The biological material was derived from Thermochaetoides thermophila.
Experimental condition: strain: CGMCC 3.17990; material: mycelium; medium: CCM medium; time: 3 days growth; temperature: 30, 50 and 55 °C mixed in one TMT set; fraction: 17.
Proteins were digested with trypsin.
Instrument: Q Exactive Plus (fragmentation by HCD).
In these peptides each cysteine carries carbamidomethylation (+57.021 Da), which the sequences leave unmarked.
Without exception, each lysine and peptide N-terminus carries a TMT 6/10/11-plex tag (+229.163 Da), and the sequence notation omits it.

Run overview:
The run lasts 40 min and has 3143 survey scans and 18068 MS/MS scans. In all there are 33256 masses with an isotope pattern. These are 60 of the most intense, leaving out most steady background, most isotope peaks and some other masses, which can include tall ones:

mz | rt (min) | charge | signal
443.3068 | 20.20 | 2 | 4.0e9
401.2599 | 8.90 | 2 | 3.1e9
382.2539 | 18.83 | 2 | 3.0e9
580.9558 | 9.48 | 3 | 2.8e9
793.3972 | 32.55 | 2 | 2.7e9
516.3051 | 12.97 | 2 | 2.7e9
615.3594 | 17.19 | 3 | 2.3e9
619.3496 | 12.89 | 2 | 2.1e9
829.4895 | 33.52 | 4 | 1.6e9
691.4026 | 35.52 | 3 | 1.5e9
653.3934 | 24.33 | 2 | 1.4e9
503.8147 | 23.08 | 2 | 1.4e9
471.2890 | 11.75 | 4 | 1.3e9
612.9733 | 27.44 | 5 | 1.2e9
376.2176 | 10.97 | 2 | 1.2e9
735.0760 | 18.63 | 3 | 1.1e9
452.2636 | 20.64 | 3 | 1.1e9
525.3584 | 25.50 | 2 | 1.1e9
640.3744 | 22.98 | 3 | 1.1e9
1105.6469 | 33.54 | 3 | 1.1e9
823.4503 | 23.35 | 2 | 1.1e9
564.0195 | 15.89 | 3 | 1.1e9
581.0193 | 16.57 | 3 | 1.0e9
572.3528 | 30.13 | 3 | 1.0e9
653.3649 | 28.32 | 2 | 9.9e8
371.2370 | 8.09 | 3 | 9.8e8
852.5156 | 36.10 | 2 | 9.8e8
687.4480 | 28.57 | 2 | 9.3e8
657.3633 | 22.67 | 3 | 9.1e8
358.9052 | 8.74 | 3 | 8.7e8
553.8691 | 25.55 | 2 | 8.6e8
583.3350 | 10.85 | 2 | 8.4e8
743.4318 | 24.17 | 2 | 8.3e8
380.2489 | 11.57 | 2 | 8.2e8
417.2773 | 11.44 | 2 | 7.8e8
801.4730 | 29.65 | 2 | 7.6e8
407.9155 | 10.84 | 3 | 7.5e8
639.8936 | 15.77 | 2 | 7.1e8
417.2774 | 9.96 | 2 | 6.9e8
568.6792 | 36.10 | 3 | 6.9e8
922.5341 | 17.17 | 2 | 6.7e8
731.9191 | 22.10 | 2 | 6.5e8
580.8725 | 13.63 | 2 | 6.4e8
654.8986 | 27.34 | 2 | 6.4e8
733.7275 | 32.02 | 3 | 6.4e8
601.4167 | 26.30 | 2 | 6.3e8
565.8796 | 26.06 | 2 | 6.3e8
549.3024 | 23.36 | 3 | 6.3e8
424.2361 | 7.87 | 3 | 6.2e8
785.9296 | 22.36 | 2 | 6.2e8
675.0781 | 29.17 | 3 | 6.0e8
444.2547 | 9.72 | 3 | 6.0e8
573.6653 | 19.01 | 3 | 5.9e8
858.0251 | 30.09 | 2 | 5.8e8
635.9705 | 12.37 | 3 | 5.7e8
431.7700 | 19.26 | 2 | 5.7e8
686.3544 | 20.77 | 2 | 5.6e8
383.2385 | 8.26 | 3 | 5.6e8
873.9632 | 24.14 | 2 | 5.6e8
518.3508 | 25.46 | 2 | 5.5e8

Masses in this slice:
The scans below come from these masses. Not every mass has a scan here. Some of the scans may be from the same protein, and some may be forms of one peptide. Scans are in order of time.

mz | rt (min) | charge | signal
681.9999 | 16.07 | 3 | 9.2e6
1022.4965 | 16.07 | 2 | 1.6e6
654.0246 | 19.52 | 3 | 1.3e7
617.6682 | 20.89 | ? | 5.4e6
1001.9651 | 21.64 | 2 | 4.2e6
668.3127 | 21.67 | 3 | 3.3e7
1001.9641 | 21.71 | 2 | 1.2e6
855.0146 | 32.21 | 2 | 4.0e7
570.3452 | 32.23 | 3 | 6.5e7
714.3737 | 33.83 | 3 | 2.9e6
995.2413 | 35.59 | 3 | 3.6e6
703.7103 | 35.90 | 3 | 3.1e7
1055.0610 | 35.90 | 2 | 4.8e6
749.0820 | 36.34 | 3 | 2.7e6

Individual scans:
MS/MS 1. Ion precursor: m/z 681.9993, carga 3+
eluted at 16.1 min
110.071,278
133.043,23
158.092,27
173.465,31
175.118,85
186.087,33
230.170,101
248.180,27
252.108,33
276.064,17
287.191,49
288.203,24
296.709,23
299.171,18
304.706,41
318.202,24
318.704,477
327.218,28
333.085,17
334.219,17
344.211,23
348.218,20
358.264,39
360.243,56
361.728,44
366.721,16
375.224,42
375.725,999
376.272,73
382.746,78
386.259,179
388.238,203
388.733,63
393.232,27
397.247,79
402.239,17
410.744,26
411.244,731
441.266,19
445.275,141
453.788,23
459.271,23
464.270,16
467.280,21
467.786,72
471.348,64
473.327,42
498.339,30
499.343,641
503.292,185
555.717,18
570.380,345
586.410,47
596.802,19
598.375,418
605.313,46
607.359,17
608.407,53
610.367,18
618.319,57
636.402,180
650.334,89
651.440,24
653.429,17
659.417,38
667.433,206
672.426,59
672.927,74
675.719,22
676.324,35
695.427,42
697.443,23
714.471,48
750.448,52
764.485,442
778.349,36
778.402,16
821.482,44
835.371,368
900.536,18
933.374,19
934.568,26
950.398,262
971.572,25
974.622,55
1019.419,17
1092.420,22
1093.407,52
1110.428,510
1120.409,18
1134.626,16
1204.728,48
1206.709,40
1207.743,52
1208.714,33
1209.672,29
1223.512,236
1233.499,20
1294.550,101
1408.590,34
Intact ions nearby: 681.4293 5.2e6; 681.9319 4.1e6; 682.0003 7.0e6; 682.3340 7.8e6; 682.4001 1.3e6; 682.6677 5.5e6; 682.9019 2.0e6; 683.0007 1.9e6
Matched peaks:
imm H: 110.071
imm C(cam): 133.043
y1-17: 158.092
y1: 175.118
internal NA: 186.087
intact tag: 230.170
internal HN: 252.108
internal CD: 276.064
b1: 287.191
y2: 288.203
internal NAL: 299.171
b4(2+): 318.704
internal CDG: 333.085
a2: 358.264
b5-18(2+): 366.721
b5(2+): 375.725
b2: 386.259
b6-18(2+): 402.239
b6(2+): 411.244
b7-17(2+): 459.271
b7(2+): 467.786
a3: 471.348
b3: 499.343
y4: 503.292
y9(2+): 555.717
b9-17(2+): 596.802
b9(2+): 605.313
a4: 608.407
y5: 618.319
b4: 636.402
precursor-17(3+): 676.324
b5: 750.448
y6: 778.349
b6: 821.482
y7: 835.371
y8-17: 933.374
b7: 934.568
y8: 950.398
y9-18: 1092.420
y9-17: 1093.407
y9: 1110.428
y10: 1223.512
y11: 1294.550
y12: 1408.590
Interpretation: GVIHNALCDGCDNTIR
Confidence: 99%
Source protein: Zinc-binding domain-containing protein (CTHT_0062850, G0SE85, Chaetomium thermophilum)
Probable co-eluting peptide: GTPLPPPPK [z=2] - y1 376.272, b2 388.238, y2 473.327, y3 570.380, b4 598.375, y4 667.433, b5 695.427, y5 764.485, y7 974.622

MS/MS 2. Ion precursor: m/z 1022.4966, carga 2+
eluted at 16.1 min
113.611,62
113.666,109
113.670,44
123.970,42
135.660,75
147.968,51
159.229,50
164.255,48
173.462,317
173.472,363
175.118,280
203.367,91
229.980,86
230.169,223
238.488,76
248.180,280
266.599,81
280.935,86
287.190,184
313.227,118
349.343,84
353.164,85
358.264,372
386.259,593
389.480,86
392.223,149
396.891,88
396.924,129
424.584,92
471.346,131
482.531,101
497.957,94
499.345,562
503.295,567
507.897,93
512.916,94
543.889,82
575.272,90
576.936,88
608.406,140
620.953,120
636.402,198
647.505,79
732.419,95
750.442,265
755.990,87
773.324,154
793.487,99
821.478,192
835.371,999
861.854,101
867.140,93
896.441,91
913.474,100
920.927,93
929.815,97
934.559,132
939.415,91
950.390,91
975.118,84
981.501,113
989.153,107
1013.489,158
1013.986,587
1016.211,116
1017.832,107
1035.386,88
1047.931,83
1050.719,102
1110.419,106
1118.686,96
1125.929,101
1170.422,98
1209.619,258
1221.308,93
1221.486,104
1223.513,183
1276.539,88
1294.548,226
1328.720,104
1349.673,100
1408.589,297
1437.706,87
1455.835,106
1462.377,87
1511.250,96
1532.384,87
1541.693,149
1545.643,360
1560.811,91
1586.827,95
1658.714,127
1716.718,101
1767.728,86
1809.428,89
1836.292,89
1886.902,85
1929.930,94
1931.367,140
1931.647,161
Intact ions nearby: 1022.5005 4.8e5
The same neutral mass as scan 1, in a different charge state and at about the same time. Recurring here: that scan's y1, y4, y7, y8, y9, y10, y11 and y12.
Matched peaks:
y1: 175.118
intact tag: 230.169
b1: 287.190
a2: 358.264
b2: 386.259
a3: 471.346
b3: 499.345
y4: 503.295
a4: 608.406
b4: 636.402
b5-18: 732.419
b5: 750.442
y13(2+): 773.324
a6: 793.487
b6: 821.478
y7: 835.371
b7: 934.559
y8: 950.390
precursor-18(2+): 1013.489
precursor-17(2+): 1013.986
y9: 1110.419
b9: 1209.619
y10: 1223.513
y11-18: 1276.539
y11: 1294.548
y12: 1408.589
b12: 1541.693
y13: 1545.643
y14: 1658.714
Interpretation: GVIHNALCDGCDNTIR
Confidence: 99%
Source protein: Zinc-binding domain-containing protein (CTHT_0062850, G0SE85, Chaetomium thermophilum)

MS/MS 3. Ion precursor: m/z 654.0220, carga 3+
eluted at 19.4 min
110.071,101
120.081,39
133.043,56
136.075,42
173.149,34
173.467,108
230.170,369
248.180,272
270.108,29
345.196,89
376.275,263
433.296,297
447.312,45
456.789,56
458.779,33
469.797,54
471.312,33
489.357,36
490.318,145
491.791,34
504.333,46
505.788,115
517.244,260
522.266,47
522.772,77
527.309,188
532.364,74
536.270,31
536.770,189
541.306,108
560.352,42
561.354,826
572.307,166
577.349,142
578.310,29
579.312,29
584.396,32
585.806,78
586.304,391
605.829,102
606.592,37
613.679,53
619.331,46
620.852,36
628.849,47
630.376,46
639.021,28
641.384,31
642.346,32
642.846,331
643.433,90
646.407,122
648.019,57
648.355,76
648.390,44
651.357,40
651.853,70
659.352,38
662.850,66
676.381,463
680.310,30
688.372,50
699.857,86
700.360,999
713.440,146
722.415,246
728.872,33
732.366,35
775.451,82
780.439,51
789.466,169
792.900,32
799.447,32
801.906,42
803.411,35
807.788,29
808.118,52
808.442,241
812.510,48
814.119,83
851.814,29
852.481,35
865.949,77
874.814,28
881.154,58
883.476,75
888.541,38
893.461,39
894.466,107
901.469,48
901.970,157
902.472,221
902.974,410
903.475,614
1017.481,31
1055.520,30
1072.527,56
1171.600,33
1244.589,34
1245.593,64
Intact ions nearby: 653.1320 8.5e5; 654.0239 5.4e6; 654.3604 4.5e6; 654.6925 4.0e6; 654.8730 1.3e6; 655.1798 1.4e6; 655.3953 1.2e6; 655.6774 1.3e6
Matched peaks: none
Interpretation: unassigned

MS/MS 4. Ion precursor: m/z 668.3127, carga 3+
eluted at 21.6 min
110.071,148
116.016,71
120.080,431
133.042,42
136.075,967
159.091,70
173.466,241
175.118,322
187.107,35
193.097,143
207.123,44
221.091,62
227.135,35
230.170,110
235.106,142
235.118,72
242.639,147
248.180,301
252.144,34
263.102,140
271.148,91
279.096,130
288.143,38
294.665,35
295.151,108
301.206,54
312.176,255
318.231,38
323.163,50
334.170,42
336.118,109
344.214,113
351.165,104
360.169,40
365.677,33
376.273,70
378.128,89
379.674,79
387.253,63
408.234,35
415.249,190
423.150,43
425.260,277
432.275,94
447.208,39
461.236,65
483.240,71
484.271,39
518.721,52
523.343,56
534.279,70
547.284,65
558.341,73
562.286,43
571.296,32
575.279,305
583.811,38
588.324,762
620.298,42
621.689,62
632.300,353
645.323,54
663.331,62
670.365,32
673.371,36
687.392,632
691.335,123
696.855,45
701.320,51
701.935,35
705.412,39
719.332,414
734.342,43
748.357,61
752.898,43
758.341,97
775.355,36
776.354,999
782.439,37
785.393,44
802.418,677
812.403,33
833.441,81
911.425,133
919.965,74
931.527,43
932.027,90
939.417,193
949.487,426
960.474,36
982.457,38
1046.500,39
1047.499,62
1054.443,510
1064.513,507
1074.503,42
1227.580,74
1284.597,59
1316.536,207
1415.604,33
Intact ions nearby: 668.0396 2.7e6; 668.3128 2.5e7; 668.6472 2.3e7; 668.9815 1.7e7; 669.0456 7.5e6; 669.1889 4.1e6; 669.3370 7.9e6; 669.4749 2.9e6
Matched peaks:
imm H: 110.071
imm F: 120.080
imm C(cam): 133.042
imm Y: 136.075
y1: 175.118
internal GY-28: 193.097
internal GY: 221.091
intact tag: 230.170
internal DF-28: 235.106
internal DF: 263.102
internal YD: 279.096
y4(2+): 294.665
y2-17: 295.151
y2: 312.176
internal GYD: 336.118
b1: 344.214
internal DFD: 378.128
a2: 387.253
y3-17: 408.234
b2: 415.249
internal SGYD: 423.150
y3: 425.260
a3: 547.284
y4-17: 571.296
b3: 575.279
y4: 588.324
b4: 632.300
y5-17: 670.365
y5: 687.392
a5: 691.335
b5-18: 701.320
b5: 719.332
a6: 748.357
b6-18: 758.341
b6: 776.354
y6-17: 785.393
y6: 802.418
a7: 911.425
b7: 939.417
y7: 949.487
y8-18: 1046.500
b8: 1054.443
y8: 1064.513
y9: 1227.580
y10: 1284.597
b10: 1316.536
b11: 1415.604
Interpretation: NACGSGYDFDVYIHR
Confidence: 99%
Source protein: NADH dehydrogenase [ubiquinone] flavoprotein 1, mitochondrial (CTHT_0040970, G0SA46, Chaetomium thermophilum)

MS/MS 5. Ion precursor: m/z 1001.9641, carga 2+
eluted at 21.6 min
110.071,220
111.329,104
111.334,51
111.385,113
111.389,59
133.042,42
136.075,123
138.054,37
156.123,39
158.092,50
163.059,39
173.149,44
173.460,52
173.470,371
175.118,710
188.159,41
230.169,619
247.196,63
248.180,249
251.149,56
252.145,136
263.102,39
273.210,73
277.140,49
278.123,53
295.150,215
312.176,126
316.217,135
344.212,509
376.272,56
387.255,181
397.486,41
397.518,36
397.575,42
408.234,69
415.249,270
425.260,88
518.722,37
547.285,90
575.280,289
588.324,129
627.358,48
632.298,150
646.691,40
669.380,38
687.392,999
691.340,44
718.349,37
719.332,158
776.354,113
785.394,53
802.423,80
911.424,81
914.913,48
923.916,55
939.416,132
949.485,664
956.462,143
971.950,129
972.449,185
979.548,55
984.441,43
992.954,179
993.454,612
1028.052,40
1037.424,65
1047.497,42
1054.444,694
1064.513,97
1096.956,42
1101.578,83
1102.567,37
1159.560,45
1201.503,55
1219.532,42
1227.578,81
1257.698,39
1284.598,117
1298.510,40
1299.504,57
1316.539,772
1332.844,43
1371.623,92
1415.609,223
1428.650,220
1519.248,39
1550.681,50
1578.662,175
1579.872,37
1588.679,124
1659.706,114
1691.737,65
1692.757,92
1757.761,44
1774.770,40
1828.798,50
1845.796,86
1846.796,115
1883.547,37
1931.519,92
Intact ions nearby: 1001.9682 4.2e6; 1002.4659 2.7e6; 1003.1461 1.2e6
The same neutral mass as scan 4, in a different charge state and at about the same time. Recurring here: that scan's y3, y4, y5, y6, y7, y8, y9 and y10.
Matched peaks:
imm H: 110.071
imm C(cam): 133.042
imm Y: 136.075
y1-17: 158.092
y1: 175.118
intact tag: 230.169
internal IH: 251.149
internal DF: 263.102
y2-17: 295.150
y2: 312.176
a1: 316.217
b1: 344.212
a2: 387.255
y3-17: 408.234
b2: 415.249
y3: 425.260
a3: 547.285
b3: 575.280
y4: 588.324
b4: 632.298
y5: 687.392
a5: 691.340
b5: 719.332
b6: 776.354
y6-17: 785.394
y6: 802.423
a7: 911.424
b14(2+): 914.913
b7: 939.416
y7: 949.485
precursor-18(2+): 992.954
precursor-17(2+): 993.454
b8-17: 1037.424
b8: 1054.444
y8: 1064.513
b9: 1201.503
y9: 1227.578
y10: 1284.598
b10-17: 1299.504
b10: 1316.539
y11: 1371.623
b11: 1415.609
y12: 1428.650
a12: 1550.681
b12: 1578.662
y13: 1588.679
y14: 1659.706
b14: 1828.798
Interpretation: NACGSGYDFDVYIHR
Confidence: 99%
Source protein: NADH dehydrogenase [ubiquinone] flavoprotein 1, mitochondrial (CTHT_0040970, G0SA46, Chaetomium thermophilum)

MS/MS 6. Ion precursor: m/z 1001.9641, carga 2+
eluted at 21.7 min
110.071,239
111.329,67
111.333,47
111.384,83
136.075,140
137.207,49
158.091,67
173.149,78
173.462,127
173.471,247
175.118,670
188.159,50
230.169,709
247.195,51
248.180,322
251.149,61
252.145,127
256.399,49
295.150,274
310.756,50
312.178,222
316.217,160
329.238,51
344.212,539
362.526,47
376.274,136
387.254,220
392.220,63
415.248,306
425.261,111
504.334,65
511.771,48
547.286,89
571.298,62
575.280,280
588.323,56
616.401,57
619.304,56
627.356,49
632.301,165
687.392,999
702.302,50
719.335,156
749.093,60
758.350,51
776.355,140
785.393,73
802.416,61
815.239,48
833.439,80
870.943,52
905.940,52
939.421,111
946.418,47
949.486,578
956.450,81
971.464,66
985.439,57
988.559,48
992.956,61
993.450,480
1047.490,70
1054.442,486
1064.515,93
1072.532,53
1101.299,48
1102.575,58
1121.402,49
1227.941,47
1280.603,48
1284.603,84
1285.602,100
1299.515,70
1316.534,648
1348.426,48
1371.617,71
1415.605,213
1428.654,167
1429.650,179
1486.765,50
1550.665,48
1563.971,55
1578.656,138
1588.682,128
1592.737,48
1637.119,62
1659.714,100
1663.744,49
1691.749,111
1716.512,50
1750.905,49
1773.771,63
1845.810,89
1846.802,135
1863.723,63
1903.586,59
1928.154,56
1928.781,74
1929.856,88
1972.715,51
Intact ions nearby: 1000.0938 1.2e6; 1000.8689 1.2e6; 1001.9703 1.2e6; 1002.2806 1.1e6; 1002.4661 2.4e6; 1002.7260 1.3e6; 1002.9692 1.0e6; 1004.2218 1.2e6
The same precursor as scan 5 and at about the same time. Shared peaks include scan 5's y6, y7, y8, y10, y11, y12, y13 and y14.
Matched peaks:
imm H: 110.071
imm Y: 136.075
y1-17: 158.091
y1: 175.118
intact tag: 230.169
internal IH: 251.149
y2-17: 295.150
y2: 312.178
a1: 316.217
b1: 344.212
a2: 387.254
b2: 415.248
y3: 425.261
a3: 547.286
y4-17: 571.298
b3: 575.280
y4: 588.323
b4: 632.301
y5: 687.392
b5-17: 702.302
b5: 719.335
b6-18: 758.350
b6: 776.355
y6-17: 785.393
y6: 802.416
b7: 939.421
y7: 949.486
precursor-18(2+): 992.956
precursor-17(2+): 993.450
y8-17: 1047.490
b8: 1054.442
y8: 1064.515
y10: 1284.603
y10+i: 1285.602
b10-17: 1299.515
b10: 1316.534
y11: 1371.617
b11: 1415.605
y12: 1428.654
y12+i: 1429.650
a12: 1550.665
b12: 1578.656
y13: 1588.682
y14: 1659.714
b13: 1691.749
Interpretation: NACGSGYDFDVYIHR
Confidence: 99%
Source protein: NADH dehydrogenase [ubiquinone] flavoprotein 1, mitochondrial (CTHT_0040970, G0SA46, Chaetomium thermophilum)

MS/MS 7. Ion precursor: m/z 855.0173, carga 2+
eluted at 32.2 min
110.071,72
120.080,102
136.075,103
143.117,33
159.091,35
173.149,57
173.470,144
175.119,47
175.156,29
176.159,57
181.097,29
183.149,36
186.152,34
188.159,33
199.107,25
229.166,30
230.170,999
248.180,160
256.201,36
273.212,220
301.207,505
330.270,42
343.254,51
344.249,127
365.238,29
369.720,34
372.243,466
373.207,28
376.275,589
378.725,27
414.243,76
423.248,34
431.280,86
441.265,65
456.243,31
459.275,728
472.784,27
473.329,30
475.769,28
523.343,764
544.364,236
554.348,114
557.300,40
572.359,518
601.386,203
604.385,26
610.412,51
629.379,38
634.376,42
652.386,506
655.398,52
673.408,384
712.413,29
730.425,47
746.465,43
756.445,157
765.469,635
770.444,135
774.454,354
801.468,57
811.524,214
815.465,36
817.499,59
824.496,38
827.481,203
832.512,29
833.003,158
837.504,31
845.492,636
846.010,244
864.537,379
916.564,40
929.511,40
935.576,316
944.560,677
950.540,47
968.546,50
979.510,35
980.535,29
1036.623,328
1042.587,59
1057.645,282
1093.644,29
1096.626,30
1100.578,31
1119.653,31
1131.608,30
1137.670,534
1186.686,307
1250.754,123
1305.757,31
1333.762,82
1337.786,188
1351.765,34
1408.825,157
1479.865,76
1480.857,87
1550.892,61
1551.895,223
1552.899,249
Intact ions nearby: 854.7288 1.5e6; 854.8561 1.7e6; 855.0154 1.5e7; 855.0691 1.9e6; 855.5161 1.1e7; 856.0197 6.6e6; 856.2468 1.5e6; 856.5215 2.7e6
Matched peaks:
imm F: 120.080
intact tag: 230.170
a1: 273.212
b1: 301.207
a2: 344.249
b2: 372.243
internal ASIT: 373.207
y1: 376.275
a3: 431.280
b3-18: 441.265
b3: 459.275
y2: 523.343
a4: 544.364
b4-18: 554.348
b4: 572.359
y3-18: 634.376
y3: 652.386
b5-18: 655.398
b5: 673.408
b6-18: 756.445
y4: 765.469
b6: 774.454
a7: 817.499
b7-18: 827.481
b7: 845.492
precursor-18(2+): 846.010
y5: 864.537
a8: 916.564
y6: 935.576
b8: 944.560
y7: 1036.623
b9: 1057.645
y8-18: 1119.653
y8: 1137.670
b10: 1186.686
y9: 1250.754
a11: 1305.757
b11: 1333.762
y10: 1337.786
y11: 1408.825
Interpretation: AASITTAVLEFK
Confidence: 99%
Source protein: Carnitine O-acetyltransferase, mitochondrial (CTHT_0034140, G0S646, Chaetomium thermophilum)

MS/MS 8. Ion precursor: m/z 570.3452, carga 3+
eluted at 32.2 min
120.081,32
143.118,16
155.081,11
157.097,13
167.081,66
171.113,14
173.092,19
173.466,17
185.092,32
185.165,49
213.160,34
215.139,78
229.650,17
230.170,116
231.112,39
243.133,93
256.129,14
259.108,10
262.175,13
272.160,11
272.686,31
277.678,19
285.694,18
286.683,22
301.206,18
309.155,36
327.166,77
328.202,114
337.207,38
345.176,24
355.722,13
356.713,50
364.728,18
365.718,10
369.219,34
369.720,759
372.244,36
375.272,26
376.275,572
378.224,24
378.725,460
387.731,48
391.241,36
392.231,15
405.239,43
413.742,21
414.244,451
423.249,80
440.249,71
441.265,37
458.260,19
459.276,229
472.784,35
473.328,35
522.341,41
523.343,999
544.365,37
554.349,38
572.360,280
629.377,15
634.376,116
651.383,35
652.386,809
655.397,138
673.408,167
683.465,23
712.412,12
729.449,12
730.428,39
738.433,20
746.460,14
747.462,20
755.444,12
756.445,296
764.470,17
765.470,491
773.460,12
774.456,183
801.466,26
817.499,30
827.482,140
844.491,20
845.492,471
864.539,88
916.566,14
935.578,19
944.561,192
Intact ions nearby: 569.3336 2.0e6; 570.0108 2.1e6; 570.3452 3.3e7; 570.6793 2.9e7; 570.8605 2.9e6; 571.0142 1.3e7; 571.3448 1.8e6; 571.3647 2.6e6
The same neutral mass as scan 7, at another charge and at about the same time. Shared peaks include scan 7's b7, b8, y1, y2, y3, y4, y5 and y6.
Matched peaks:
imm F: 120.081
internal AV-28: 143.118
internal TA-18: 155.081
internal AV: 171.113
internal TA: 173.092
internal VL-28: 185.165
internal VL: 213.160
internal IT: 215.139
intact tag: 230.170
internal LE: 243.133
y2(2+): 262.175
internal ASI: 272.160
b1: 301.206
b2: 372.244
y1: 376.275
b3-18: 441.265
b3: 459.276
y2: 523.343
a4: 544.365
b4-18: 554.349
b4: 572.360
y3-18: 634.376
y3: 652.386
b5-18: 655.397
b5: 673.408
a6: 746.460
y4-18: 747.462
b6-18: 756.445
y4: 765.470
b6: 774.456
a7: 817.499
b7-18: 827.482
b7: 845.492
y5: 864.539
a8: 916.566
y6: 935.578
b8: 944.561
Interpretation: AASITTAVLEFK
Confidence: 99%
Source protein: Carnitine O-acetyltransferase, mitochondrial (CTHT_0034140, G0S646, Chaetomium thermophilum)

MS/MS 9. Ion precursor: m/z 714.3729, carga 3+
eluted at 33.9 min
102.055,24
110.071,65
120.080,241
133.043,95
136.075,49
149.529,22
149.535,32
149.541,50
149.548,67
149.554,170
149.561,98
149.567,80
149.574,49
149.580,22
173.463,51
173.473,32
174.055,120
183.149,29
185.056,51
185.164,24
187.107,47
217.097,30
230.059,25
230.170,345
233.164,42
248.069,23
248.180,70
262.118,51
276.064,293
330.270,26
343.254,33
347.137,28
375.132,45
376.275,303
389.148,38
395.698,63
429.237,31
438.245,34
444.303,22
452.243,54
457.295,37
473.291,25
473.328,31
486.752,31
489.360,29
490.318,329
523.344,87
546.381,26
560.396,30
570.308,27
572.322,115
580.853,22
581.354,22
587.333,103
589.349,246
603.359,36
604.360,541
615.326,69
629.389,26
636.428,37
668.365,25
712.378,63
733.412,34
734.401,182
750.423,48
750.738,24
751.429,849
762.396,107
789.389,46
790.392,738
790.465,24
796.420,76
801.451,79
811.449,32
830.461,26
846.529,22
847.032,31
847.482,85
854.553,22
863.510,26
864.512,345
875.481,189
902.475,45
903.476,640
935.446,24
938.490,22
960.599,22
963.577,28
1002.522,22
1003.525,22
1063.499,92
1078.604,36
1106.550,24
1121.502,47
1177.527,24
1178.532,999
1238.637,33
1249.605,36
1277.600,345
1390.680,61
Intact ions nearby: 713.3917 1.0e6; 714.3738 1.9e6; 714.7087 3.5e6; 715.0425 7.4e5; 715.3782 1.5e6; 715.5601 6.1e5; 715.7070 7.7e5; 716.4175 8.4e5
Matched peaks:
imm F: 120.080
imm C(cam): 133.043
intact tag: 230.170
internal CD-28: 248.069
internal FN: 262.118
internal CD: 276.064
b1: 343.254
internal CDV: 375.132
y1: 376.275
internal ICD: 389.148
b2: 457.295
y2-17: 473.291
y2: 490.318
b3: 572.322
y3-17: 587.333
y3: 604.360
y4-18: 733.412
y4-17: 734.401
y4: 751.429
a4: 762.396
b4: 790.392
y5-17: 847.482
y5: 864.512
a5: 875.481
b5: 903.476
y6: 963.577
b6: 1063.499
y7: 1078.604
b7: 1178.532
y8: 1238.637
a8: 1249.605
b8: 1277.600
b9: 1390.680
Interpretation: LNDW(diox)ICDVIFNNK
Confidence: 90%
Source protein: Carnitine O-acetyltransferase, mitochondrial (CTHT_0034140, G0S646, Chaetomium thermophilum)

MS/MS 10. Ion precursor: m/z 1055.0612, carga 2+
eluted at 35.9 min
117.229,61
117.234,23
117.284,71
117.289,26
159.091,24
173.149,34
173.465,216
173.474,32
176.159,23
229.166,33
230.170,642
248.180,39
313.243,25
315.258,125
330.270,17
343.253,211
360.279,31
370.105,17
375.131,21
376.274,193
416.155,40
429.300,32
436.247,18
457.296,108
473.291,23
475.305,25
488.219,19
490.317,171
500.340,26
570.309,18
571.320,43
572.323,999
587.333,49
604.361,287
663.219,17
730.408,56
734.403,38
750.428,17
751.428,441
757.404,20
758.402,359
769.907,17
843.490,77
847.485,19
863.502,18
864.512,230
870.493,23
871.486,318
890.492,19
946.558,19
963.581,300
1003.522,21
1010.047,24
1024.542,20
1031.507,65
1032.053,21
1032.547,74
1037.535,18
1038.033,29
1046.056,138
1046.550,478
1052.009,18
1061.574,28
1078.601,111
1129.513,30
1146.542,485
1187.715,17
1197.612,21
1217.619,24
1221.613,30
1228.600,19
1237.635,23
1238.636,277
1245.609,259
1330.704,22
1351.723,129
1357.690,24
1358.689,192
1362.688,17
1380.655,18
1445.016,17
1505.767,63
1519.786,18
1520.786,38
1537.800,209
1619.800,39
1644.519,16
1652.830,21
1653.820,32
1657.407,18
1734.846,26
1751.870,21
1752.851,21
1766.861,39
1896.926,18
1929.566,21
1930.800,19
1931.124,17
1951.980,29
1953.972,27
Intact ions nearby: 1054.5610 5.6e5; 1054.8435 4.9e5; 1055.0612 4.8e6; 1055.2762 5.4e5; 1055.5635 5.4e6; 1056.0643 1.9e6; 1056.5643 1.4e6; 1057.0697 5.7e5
Compared with scan 9, this peptide measures about 31.99 Da lighter. Recurring here: that scan's y1, y2, y3, y4, y5, y6, y7 and y8. Shifted by that mass: that scan's b4 to 758.402, b5 to 871.486, b6 to 1031.507, b7 to 1146.542, b8 to 1245.609.
Matched peaks:
imm W: 159.091
intact tag: 230.170
a1: 315.258
b1: 343.253
internal CDV: 375.131
y1: 376.274
internal NDW: 416.155
a2: 429.300
b2: 457.296
y2-17: 473.291
internal ICDV: 488.219
y2: 490.317
b3: 572.323
y3-17: 587.333
y3: 604.361
a4: 730.408
y4-17: 734.403
y4: 751.428
b4: 758.402
a5: 843.490
y5-17: 847.485
y5: 864.512
b5: 871.486
y6-17: 946.558
y6: 963.581
a6: 1003.522
b6: 1031.507
precursor-18(2+): 1046.056
precursor-17(2+): 1046.550
y7-17: 1061.574
y7: 1078.601
b7-17: 1129.513
b7: 1146.542
a8: 1217.619
y8-17: 1221.613
y8: 1238.636
b8: 1245.609
a9: 1330.704
y9: 1351.723
b9: 1358.689
b10: 1505.767
y10-18: 1519.786
y10: 1537.800
b11: 1619.800
y11: 1652.830
y11+i: 1653.820
y12: 1766.861
Interpretation: LNDWICDVIFNNK
Confidence: 99%
Source protein: Carnitine O-acetyltransferase, mitochondrial (CTHT_0034140, G0S646, Chaetomium thermophilum)

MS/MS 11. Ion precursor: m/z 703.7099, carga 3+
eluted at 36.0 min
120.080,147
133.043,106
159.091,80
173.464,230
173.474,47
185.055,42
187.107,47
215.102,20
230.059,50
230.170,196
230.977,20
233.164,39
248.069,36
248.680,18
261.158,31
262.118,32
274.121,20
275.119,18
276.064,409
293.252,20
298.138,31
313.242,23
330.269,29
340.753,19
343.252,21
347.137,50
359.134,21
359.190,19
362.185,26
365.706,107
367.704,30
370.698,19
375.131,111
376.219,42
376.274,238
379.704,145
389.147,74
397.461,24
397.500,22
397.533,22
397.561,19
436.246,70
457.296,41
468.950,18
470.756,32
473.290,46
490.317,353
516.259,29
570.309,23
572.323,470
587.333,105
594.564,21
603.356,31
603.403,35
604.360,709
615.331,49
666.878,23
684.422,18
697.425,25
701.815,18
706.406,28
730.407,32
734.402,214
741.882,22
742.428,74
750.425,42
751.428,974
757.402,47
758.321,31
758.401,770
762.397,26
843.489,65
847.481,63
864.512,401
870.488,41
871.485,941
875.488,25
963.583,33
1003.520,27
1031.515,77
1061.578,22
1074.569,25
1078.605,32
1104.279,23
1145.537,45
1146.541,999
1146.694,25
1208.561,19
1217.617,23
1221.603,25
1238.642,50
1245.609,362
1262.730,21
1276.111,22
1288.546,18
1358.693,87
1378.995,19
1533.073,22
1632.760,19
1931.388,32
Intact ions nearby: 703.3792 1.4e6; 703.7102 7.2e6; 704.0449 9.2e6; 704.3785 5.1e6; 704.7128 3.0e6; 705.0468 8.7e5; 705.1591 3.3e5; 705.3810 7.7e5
The same neutral mass as scan 10, at another charge and at about the same time. Shared peaks include scan 10's y1, y2, y3, y4, y5, y6, y7 and y8.
Matched peaks:
imm F: 120.080
imm C(cam): 133.043
imm W: 159.091
internal DV-28: 187.107
internal DV: 215.102
intact tag: 230.170
internal IF-28: 233.164
internal CD-28: 248.069
internal IF: 261.158
internal FN: 262.118
internal IC: 274.121
internal CD: 276.064
b1: 343.252
y4-17(2+): 367.704
internal CDV: 375.131
y4(2+): 376.219
y1: 376.274
internal ICD: 389.147
b2: 457.296
y2-17: 473.290
y2: 490.317
b3: 572.323
y3-17: 587.333
y3: 604.360
a4: 730.407
y4-17: 734.402
y4: 751.428
b4: 758.401
a5: 843.489
y5-17: 847.481
y5: 864.512
b5: 871.485
y6: 963.583
a6: 1003.520
b6: 1031.515
y7-17: 1061.578
y7: 1078.605
b7: 1146.541
a8: 1217.617
y8-17: 1221.603
y8: 1238.642
b8: 1245.609
b9: 1358.693
Interpretation: LNDWICDVIFNNK
Confidence: 99%
Source protein: Carnitine O-acetyltransferase, mitochondrial (CTHT_0034140, G0S646, Chaetomium thermophilum)

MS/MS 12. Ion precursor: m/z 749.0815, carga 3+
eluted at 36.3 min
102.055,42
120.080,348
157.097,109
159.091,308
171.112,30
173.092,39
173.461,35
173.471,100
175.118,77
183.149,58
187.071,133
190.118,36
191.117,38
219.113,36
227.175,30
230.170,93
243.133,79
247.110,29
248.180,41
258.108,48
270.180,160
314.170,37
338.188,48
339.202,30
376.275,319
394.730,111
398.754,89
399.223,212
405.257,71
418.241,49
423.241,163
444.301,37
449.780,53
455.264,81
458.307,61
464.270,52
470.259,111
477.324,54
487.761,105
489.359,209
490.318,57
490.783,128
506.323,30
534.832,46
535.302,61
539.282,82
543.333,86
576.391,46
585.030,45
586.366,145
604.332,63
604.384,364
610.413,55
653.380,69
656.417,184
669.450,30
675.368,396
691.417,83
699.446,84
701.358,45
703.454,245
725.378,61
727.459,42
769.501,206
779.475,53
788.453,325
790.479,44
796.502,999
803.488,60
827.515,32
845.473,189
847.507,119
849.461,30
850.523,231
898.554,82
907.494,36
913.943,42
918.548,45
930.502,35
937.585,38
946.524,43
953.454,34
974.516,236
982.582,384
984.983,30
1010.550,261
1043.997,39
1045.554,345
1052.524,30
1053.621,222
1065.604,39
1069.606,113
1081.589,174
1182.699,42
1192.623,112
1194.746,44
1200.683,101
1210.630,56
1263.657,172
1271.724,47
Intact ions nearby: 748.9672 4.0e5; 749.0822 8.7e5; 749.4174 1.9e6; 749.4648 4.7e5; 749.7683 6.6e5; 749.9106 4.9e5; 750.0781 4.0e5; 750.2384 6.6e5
Matched peaks:
imm E: 102.055
imm F: 120.080
imm W: 159.091
internal LG: 171.112
y1: 175.118
internal GE: 187.071
internal AF-28: 191.117
internal AF: 219.113
internal LI: 227.175
intact tag: 230.170
internal GEA: 258.108
internal PIQ: 339.202
y7(2+): 398.754
b2: 444.301
y4: 458.307
y5: 586.366
b3: 604.332
b4: 675.368
y6: 699.446
y7-17: 779.475
b5: 788.453
y7: 796.502
b6: 845.473
a7: 946.524
b7: 974.516
y8: 982.582
b8: 1045.554
y9: 1053.621
b9: 1192.623
y10: 1200.683
b10: 1263.657
y11: 1271.724
Interpretation: TICALGEAFAWPIQGLIR
Confidence: 99%
Source protein: NADH dehydrogenase [ubiquinone] flavoprotein 1, mitochondrial (CTHT_0040970, G0SA46, Chaetomium thermophilum)

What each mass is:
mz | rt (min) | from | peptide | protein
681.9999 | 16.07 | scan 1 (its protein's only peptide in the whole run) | GVIHNALCDGCDNTIR | Zinc-binding domain-containing protein (G0SE85) (rests on one peptide)
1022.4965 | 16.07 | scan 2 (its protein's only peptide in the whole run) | GVIHNALCDGCDNTIR | Zinc-binding domain-containing protein (G0SE85) (rests on one peptide)
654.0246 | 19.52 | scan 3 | no label | -
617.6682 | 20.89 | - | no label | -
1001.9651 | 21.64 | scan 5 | NACGSGYDFDVYIHR | NADH dehydrogenase [ubiquinone] flavoprotein 1, mitochondrial (G0SA46)
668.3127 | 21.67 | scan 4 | NACGSGYDFDVYIHR | NADH dehydrogenase [ubiquinone] flavoprotein 1, mitochondrial (G0SA46)
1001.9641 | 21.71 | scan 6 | NACGSGYDFDVYIHR | NADH dehydrogenase [ubiquinone] flavoprotein 1, mitochondrial (G0SA46)
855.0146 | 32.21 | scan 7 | AASITTAVLEFK | Carnitine O-acetyltransferase, mitochondrial (G0S646)
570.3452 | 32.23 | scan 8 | AASITTAVLEFK | Carnitine O-acetyltransferase, mitochondrial (G0S646)
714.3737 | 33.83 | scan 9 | LNDW(diox)ICDVIFNNK | Carnitine O-acetyltransferase, mitochondrial (G0S646)
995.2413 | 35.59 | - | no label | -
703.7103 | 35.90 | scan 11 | LNDWICDVIFNNK | Carnitine O-acetyltransferase, mitochondrial (G0S646)
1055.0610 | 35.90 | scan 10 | LNDWICDVIFNNK | Carnitine O-acetyltransferase, mitochondrial (G0S646)
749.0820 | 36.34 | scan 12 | TICALGEAFAWPIQGLIR | NADH dehydrogenase [ubiquinone] flavoprotein 1, mitochondrial (G0SA46)

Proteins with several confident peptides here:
- Scans 4, 5, 6 and 12: 2 peptides of NADH dehydrogenase [ubiquinone] flavoprotein 1, mitochondrial (CTHT_0040970, G0SA46, Chaetomium thermophilum). These scans cover residues 211-225 and 449-466 of its 507 residues.
- Scans 7, 8, 9, 10 and 11: 2 peptides of Carnitine O-acetyltransferase, mitochondrial (CTHT_0034140, G0S646, Chaetomium thermophilum). These scans cover residues 136-147 and 338-350 of its 611 residues.